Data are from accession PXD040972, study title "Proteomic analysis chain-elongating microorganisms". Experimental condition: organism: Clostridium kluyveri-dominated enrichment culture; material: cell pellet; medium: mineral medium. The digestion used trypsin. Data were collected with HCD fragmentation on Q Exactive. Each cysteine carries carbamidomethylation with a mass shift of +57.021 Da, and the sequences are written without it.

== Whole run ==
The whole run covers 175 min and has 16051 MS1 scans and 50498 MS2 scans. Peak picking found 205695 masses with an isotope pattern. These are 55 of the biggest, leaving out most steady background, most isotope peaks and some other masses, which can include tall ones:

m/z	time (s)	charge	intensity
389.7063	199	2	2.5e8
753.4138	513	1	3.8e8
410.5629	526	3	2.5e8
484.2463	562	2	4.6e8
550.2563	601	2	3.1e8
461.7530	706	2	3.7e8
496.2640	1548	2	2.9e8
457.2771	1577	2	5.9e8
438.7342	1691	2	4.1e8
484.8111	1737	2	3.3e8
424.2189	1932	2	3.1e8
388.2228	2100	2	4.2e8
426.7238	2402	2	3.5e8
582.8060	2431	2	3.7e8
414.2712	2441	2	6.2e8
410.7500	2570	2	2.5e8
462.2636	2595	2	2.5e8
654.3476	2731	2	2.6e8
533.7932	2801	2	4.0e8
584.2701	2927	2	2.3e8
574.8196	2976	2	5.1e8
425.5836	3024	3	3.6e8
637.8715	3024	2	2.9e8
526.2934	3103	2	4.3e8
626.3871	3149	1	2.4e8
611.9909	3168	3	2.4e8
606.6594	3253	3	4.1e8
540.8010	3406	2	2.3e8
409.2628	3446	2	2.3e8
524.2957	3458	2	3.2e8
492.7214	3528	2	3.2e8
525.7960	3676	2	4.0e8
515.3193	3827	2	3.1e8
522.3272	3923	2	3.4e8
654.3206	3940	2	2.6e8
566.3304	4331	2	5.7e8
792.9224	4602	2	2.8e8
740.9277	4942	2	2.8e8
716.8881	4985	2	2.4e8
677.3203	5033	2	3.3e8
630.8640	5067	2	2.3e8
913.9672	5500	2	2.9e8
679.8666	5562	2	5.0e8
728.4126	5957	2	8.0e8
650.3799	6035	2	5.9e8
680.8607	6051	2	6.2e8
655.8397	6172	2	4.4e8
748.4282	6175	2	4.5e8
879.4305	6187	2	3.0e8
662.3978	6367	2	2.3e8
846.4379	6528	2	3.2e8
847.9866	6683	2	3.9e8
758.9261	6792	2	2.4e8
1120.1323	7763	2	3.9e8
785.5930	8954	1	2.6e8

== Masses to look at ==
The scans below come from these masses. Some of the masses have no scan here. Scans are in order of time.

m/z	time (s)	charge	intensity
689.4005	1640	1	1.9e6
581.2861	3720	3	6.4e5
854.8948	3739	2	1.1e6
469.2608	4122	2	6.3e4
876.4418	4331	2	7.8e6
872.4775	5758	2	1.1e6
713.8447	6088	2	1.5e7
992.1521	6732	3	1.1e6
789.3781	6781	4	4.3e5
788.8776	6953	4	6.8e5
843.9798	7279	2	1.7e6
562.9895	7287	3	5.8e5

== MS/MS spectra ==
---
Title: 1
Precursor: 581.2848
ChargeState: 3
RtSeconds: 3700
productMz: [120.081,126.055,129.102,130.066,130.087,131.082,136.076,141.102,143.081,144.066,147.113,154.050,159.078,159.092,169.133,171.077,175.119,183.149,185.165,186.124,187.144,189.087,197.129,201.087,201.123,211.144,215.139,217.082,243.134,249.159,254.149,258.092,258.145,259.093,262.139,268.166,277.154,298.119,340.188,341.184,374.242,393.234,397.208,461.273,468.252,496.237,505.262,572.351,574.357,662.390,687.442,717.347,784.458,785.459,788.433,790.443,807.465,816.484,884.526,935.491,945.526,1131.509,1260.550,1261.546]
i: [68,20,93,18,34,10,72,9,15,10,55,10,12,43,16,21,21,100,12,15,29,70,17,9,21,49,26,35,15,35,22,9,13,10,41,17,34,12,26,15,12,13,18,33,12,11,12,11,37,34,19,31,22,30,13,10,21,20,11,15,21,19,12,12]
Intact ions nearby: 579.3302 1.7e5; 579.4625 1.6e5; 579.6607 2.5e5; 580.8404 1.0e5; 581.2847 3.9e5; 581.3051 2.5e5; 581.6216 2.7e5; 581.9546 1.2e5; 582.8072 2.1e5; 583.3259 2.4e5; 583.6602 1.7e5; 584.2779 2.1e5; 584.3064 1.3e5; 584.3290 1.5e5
Sequence: ASIPIEWNNPDKDDK (secure)
Fragment matches: 129.102 is y1-H2O; 189.087 is y3++; 147.113 is y1; 159.092 is immonium W; 262.139 is y2; 130.087 is y1-NH3; 717.347 is y6; 340.188 is internal PIE; 254.149 is b3-H2O; 1131.509 is y9; 341.184 is internal PDK; 159.078 is b2; 1261.546 is y10 iso1; 505.262 is y4; 1260.550 is y10; 131.082 is a2

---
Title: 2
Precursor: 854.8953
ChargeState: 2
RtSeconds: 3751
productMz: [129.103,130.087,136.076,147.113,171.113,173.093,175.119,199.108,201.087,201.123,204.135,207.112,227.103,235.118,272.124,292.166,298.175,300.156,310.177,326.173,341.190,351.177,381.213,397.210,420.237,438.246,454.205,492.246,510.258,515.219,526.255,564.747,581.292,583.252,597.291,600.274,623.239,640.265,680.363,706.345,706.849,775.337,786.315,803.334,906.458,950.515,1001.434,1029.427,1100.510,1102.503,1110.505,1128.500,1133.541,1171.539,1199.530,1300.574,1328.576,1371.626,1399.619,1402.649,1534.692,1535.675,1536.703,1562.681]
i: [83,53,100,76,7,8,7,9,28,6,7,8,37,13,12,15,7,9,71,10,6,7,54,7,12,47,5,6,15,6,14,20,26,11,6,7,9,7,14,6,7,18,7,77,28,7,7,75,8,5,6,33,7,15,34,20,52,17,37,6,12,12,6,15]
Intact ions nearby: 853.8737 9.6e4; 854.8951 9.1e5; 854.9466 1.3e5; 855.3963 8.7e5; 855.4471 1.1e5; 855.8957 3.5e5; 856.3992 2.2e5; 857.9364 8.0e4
Sequence: [Gln->pyro-Glu]-QADREGYPEVAEAYK (secure)
Fragment matches: 136.076 is immonium Y; 129.103 is y1-H2O; 803.334 is b7; 147.113 is y1; 1029.427 is b9; 310.177 is y2; 381.213 is y3; 130.087 is y1-NH3; 1328.576 is b12; 227.103 is internal PE; 1399.619 is b13; 1199.530 is b11; 1128.500 is b10; 906.458 is y8; 201.087 is internal AE; 581.292 is y5; 1300.574 is a12; 564.747 is b10++; 775.337 is a7; 1371.626 is a13; 292.166 is y2-H2O; 1171.539 is a11; 1562.681 is b14; 510.258 is y4; 680.363 is y6; 526.255 is y9-H2O++; 1534.692 is a14; 272.124 is internal AEA; 583.252 is b5; 326.173 is internal PEV; 300.156 is internal EVA; 623.239 is b6-NH3; 199.108 is internal PE-CO; 173.093 is internal AE-CO; 1001.434 is a9; 640.265 is b6; 397.210 is internal PEVA; 706.849 is y12++ iso1; 600.274 is b11++; 171.113 is internal VA; 786.315 is b7-NH3; 597.291 is internal PEVAEA; 492.246 is y4-H2O; 706.345 is y12++; 515.219 is b9++; 454.205 is b4

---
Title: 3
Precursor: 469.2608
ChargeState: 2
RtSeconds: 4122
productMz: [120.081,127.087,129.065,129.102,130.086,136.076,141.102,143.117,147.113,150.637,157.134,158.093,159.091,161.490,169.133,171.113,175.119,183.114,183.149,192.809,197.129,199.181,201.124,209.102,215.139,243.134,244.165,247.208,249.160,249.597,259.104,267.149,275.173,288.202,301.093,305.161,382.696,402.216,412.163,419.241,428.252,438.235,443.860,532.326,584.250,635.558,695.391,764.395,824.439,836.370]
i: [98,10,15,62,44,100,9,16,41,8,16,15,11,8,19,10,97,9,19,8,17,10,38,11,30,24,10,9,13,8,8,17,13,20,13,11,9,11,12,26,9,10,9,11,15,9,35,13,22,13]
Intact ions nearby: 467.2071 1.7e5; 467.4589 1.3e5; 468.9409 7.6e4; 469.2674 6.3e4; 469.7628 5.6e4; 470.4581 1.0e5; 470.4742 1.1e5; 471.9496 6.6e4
Sequence: IEYIMLR (secure)
Fragment matches: 136.076 is immonium Y; 175.119 is y1; 695.391 is y5; 215.139 is a2; 419.241 is y3; 243.134 is b2; 824.439 is y6; 288.202 is y2; 158.093 is y1-NH3; 402.216 is y3-NH3; 532.326 is y4

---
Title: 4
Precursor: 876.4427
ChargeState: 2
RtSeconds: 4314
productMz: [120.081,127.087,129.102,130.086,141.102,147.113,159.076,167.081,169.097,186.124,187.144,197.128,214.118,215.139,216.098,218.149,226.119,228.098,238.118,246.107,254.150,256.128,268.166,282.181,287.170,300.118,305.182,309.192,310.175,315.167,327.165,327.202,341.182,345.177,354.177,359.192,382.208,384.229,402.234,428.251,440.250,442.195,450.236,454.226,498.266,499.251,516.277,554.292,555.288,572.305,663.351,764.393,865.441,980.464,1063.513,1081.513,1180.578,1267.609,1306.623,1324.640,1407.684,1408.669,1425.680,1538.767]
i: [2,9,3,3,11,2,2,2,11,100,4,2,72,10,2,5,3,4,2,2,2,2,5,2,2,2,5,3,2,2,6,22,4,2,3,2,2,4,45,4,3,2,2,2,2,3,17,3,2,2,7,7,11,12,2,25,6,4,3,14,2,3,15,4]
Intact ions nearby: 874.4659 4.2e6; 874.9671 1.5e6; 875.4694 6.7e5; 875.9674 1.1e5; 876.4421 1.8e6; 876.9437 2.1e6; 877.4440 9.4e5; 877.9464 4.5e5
Sequence: NVITGSVTDTTFNPSAK (secure)
Fragment matches: 186.124 is a2; 214.118 is b2; 402.234 is y4; 1081.513 is y10; 327.202 is b3; 516.277 is y5; 1425.680 is y14; 1324.640 is y13; 980.464 is y9; 865.441 is y8; 215.139 is internal IT; 663.351 is y6; 764.393 is y7; 1180.578 is y11; 305.182 is y3; 218.149 is y2; 1267.609 is y12; 187.144 is internal IT-CO; 228.098 is internal TGS-H2O; 428.251 is b4; 1538.767 is y15; 499.251 is y5-NH3; 129.102 is y1-H2O; 309.192 is b3-H2O; 554.292 is b6-H2O; 1306.623 is y13-H2O; 130.086 is y1-NH3; 1408.669 is y14-NH3; 238.118 is internal PSA-H2O; 256.128 is internal PSA; 147.113 is y1; 498.266 is y5-H2O; 120.081 is immonium F; 1407.684 is y14-H2O; 310.175 is b3-NH3; 359.192 is internal ITGS; 246.107 is internal TGS; 197.128 is internal IT-H2O; 345.177 is internal TGSV; 572.305 is b6; 159.076 is internal TG; 287.170 is y3-H2O; 1063.513 is y10-H2O

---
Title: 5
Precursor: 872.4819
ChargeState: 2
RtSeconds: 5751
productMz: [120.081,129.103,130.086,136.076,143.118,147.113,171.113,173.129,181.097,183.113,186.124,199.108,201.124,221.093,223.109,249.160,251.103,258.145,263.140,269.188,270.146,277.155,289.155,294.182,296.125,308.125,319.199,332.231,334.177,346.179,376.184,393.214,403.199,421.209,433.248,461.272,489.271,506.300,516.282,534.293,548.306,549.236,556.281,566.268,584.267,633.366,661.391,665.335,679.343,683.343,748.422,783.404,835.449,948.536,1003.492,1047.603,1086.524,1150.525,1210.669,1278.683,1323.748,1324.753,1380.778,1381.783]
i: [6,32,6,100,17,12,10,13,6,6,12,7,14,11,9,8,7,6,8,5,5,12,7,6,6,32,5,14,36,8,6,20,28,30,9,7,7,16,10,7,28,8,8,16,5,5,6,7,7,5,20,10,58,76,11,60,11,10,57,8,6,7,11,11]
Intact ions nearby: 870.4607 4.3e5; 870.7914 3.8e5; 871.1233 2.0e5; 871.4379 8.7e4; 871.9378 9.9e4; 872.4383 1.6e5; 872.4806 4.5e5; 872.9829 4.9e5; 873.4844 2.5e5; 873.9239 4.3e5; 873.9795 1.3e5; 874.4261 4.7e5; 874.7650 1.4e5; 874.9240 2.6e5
Sequence: LSYGLYVISSISEGKK (secure)
Fragment matches: 136.076 is immonium Y; 948.536 is y9; 1047.603 is y10; 835.449 is y8; 1210.669 is y11; 334.177 is internal YGL; 129.103 is y1-H2O; 308.125 is internal SYG; 421.209 is b4; 403.199 is b4-H2O; 548.306 is y5; 748.422 is y7; 393.214 is a4; 143.118 is internal GL-CO; 506.300 is a5; 201.124 is b2; 332.231 is y3; 173.129 is a2; 277.155 is internal LY; 147.113 is y1; 186.124 is internal GK; 1381.783 is y13 iso1; 1380.778 is y13; 221.093 is internal YG; 171.113 is internal GL; 516.282 is b5-H2O; 433.248 is internal GLYV; 223.109 is internal SY-CO; 249.160 is internal LY-CO; 263.140 is internal YV; 346.179 is b3-H2O; 461.272 is y4; 1324.753 is y12 iso1; 251.103 is internal SY; 534.293 is b5; 679.343 is b6-H2O; 1323.748 is y12; 130.086 is y1-NH3; 183.113 is b2-H2O; 661.391 is y6

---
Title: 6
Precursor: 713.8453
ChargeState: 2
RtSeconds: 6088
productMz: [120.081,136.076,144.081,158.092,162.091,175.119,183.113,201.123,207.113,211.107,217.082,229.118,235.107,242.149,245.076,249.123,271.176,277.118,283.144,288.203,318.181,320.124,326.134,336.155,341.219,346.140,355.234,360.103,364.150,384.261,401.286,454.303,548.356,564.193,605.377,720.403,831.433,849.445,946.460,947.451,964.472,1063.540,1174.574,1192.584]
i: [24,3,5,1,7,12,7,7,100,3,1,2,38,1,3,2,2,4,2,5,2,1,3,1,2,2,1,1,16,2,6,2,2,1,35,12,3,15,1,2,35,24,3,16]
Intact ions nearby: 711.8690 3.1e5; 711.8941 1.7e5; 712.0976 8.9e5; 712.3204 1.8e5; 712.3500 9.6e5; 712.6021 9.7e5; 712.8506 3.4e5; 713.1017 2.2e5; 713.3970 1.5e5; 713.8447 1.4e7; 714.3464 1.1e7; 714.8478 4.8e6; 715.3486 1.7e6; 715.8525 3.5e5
Sequence: SFEVDEDGFLLR (secure)
Fragment matches: 207.113 is a2; 235.107 is b2; 605.377 is y5; 964.472 is y8; 120.081 is immonium F; 1063.540 is y9; 364.150 is b3; 1192.584 is y10; 849.445 is y7; 175.119 is y1; 720.403 is y6; 201.123 is internal EV-CO; 401.286 is y3; 288.203 is y2; 277.118 is internal FE; 1174.574 is y10-H2O; 211.107 is internal EV-H2O; 245.076 is internal DE; 831.433 is y7-H2O; 271.176 is y2-NH3; 249.123 is internal FE-CO; 548.356 is y4; 384.261 is y3-NH3; 318.181 is internal GFL; 346.140 is b3-H2O; 947.451 is y8-NH3; 229.118 is internal EV; 158.092 is y1-NH3; 217.082 is internal DE-CO; 336.155 is a3; 360.103 is internal DED; 320.124 is internal DGF; 946.460 is y8-H2O

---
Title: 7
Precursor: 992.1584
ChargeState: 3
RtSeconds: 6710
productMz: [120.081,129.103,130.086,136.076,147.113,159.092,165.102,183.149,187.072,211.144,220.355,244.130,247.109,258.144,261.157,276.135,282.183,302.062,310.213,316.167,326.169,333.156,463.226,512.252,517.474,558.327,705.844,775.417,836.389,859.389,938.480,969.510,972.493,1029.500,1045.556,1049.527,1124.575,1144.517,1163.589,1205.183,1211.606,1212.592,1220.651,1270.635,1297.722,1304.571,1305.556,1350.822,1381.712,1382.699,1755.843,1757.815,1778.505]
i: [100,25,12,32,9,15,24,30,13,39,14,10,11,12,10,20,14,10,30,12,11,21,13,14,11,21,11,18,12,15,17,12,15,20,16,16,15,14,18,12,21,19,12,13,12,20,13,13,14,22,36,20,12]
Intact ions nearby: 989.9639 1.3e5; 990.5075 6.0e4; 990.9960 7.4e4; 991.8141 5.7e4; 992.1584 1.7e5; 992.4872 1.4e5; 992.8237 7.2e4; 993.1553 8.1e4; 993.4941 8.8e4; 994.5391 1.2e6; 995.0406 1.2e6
Sequence: TGVSMAGGTPIVFPAIAVCDGIAMGHQGMK isolated at M+1 (probable)
Fragment matches: 120.081 is immonium F; 1755.843 is y17; 310.213 is internal PIV; 129.103 is y1-H2O; 1304.571 is y12; 1029.500 is y10; 1049.527 is y20-NH3++; 972.493 is b11; 859.389 is b10; 282.183 is internal PAI; 1144.517 is y11; 463.226 is y4; 130.086 is y1-NH3; 316.167 is internal FPA; 258.144 is b3; 244.130 is internal GVS; 147.113 is y1

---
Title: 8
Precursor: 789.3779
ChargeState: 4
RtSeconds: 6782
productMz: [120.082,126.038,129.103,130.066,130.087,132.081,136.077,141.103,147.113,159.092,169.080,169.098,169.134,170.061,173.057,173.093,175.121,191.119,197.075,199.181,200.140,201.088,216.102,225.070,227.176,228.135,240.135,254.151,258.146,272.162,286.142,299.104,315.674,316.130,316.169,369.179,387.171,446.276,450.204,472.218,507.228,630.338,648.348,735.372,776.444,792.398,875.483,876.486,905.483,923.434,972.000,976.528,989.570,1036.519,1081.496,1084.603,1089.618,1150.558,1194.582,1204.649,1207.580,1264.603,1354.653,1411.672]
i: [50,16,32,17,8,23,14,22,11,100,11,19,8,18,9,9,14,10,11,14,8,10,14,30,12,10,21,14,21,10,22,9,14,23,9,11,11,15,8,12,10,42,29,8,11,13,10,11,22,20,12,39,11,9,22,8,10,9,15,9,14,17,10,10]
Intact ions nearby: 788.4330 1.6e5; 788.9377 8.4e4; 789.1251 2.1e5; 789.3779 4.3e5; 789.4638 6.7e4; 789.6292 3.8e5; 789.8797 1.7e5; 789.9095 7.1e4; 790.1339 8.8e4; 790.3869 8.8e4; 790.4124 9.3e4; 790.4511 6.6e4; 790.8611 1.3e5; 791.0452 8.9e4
Sequence: DGLWEAFNNYHMGITAENIAEKW[Oxidation]GITR isolated at M+2 (favoured)
Fragment matches: 159.092 is immonium W; 120.082 is immonium F; 630.338 is y5-H2O; 976.528 is y8; 648.348 is y5; 316.130 is internal WE; 286.142 is b3; 905.483 is y7; 258.146 is a3; 446.276 is y4; 175.121 is y1; 254.151 is internal GIT-H2O; 315.674 is y5-H2O++; 136.077 is immonium Y; 472.218 is b4; 972.000 is y17++; 776.444 is y6; 387.171 is internal WEA; 201.088 is internal EA; 272.162 is internal GIT; 1089.618 is y9; 228.135 is internal NI; 173.093 is internal TA; 316.169 is y5-NH3++; 173.057 is b2; 200.140 is internal NI-CO

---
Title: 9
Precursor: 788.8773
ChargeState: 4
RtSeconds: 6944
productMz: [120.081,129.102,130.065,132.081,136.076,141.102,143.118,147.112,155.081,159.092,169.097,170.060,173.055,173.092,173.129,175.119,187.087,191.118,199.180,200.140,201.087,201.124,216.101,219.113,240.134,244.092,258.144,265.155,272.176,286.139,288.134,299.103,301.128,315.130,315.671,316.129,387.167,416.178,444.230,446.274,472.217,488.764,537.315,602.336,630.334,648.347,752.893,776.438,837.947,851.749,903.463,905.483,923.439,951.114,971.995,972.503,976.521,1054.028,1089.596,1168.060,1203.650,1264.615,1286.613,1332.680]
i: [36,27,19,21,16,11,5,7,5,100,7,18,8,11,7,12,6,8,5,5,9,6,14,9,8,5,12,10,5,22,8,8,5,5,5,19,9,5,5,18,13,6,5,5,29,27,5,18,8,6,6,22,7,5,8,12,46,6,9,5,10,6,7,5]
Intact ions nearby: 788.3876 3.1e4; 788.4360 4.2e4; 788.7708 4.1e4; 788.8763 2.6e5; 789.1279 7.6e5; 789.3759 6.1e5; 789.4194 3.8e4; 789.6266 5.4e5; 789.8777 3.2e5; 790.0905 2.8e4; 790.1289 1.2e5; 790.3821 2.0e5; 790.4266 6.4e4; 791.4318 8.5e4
Sequence: DGLWEAFNNYHMGITAENIAEKW[Oxidation]GITR (uncertain) or DGLWEAFNNYHMGITAENIAEKW[Oxidation]GLTR (uncertain)
Fragment matches, taking the likeliest candidate: 159.092 is immonium W; 976.521 is y8; 120.081 is immonium F; 630.334 is y5-H2O; 648.347 is y5; 905.483 is y7; 286.139 is b3; 316.129 is internal WE; 446.274 is y4; 776.438 is y6; 136.076 is immonium Y; 472.217 is b4; 258.144 is a3; 972.503 is y17++ iso1; 175.119 is y1; 173.092 is internal TA; 1203.650 is y10; 219.113 is internal AF; 201.087 is internal EA; 387.167 is internal WEA; 1089.596 is y9; 173.055 is b2; 288.134 is internal WE-CO; 837.947 is y15++; 191.118 is internal AF-CO; 971.995 is y17++; 903.463 is y16++; 488.764 is y8++; 315.130 is internal AEN; 416.178 is internal TAEN; 315.671 is y5-H2O++; 301.128 is internal YH; 752.893 is y13++; 155.081 is internal TA-H2O; 1332.680 is y11; 244.092 is internal EN

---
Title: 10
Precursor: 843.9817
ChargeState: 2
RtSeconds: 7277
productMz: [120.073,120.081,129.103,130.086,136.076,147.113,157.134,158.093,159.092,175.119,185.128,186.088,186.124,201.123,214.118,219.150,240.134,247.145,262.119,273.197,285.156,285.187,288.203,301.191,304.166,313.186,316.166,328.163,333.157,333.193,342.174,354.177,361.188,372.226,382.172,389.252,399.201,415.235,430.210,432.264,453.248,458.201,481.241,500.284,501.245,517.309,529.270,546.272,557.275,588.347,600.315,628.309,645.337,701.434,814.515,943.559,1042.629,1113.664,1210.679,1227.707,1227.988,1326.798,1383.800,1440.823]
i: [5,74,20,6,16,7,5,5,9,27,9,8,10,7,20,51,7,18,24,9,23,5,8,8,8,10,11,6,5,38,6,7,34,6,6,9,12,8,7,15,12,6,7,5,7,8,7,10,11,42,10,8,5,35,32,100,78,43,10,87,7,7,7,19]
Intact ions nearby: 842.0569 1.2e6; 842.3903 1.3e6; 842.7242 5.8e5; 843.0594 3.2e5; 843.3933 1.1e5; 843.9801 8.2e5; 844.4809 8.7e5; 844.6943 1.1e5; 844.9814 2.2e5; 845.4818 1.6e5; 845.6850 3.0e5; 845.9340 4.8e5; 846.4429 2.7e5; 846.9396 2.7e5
Sequence: VFGGVNAVEIIAQTLR (secure)
Fragment matches: 943.559 is y8; 1227.707 is y11; 1042.629 is y9; 120.081 is immonium F; 219.150 is a2; 1113.664 is y10; 588.347 is y5; 333.193 is a4; 701.434 is y6; 361.188 is b4; 814.515 is y7; 175.119 is y1; 262.119 is internal FGG; 285.156 is internal VNA; 214.118 is internal VN; 1440.823 is y14; 247.145 is b2; 557.275 is b6-NH3; 313.186 is internal IAQ; 186.124 is internal VN-CO; 1210.679 is y11-NH3; 389.252 is y3; 185.128 is internal IA; 186.088 is internal NA; 304.166 is b3; 628.309 is b7-NH3; 288.203 is y2; 517.309 is y4; 1383.800 is y13; 328.163 is internal GGVN; 372.226 is y3-NH3; 645.337 is b7; 158.093 is y1-NH3; 157.134 is internal IA-CO; 500.284 is y4-NH3

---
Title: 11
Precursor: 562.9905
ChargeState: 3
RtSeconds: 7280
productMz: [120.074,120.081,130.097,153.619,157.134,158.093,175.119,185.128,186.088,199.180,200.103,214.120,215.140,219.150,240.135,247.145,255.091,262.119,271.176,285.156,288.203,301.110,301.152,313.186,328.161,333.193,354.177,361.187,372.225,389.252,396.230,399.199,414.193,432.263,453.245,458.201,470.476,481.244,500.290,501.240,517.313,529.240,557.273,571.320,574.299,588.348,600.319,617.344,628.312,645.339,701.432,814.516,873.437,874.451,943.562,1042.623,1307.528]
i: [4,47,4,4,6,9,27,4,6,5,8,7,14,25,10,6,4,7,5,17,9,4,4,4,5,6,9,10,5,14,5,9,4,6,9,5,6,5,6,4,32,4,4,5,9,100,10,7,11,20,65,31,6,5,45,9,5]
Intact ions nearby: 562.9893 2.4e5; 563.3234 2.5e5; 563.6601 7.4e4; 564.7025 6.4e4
Same neutral mass as scan 10, in a different charge state and at about the same time. The peaks in common include scan 10's y2, y3, y4, y5, y6, y7, y8 and y9.
Sequence: VFGGVNAVEIIAQTLR (secure)
Fragment matches: 588.348 is y5; 701.432 is y6; 120.081 is immonium F; 943.562 is y8; 517.313 is y4; 814.516 is y7; 175.119 is y1; 219.150 is a2; 645.339 is b7; 285.156 is internal VNA; 215.140 is internal TL; 389.252 is y3; 628.312 is b7-NH3; 361.187 is b4; 288.203 is y2; 158.093 is y1-NH3; 1042.623 is y9; 574.299 is b6; 200.103 is internal AQ; 617.344 is a7; 214.120 is internal VN; 262.119 is internal FGG; 247.145 is b2; 333.193 is a4; 157.134 is internal IA-CO; 500.290 is y4-NH3; 186.088 is internal NA; 271.176 is y2-NH3; 571.320 is y5-NH3; 328.161 is internal GGVN; 372.225 is y3-NH3; 313.186 is internal IAQ; 185.128 is internal IA; 301.152 is internal AQT; 557.273 is b6-NH3

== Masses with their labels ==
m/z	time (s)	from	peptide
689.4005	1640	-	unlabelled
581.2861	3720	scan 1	ASIPIEWNNPDKDDK
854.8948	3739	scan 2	[Gln->pyro-Glu]-QADREGYPEVAEAYK
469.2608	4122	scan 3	IEYIMLR
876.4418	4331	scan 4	NVITGSVTDTTFNPSAK
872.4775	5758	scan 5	LSYGLYVISSISEGKK
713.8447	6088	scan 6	SFEVDEDGFLLR
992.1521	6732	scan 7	TGVSMAGGTPIVFPAIAVCDGIAMGHQGMK isolated at M+1
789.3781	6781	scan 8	DGLWEAFNNYHMGITAENIAEKW[Oxidation]GITR isolated at M+2 (uncertain)
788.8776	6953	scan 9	DGLWEAFNNYHMGITAENIAEKW[Oxidation]GITR (I or L uncertain)
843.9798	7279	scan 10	VFGGVNAVEIIAQTLR
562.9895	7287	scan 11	VFGGVNAVEIIAQTLR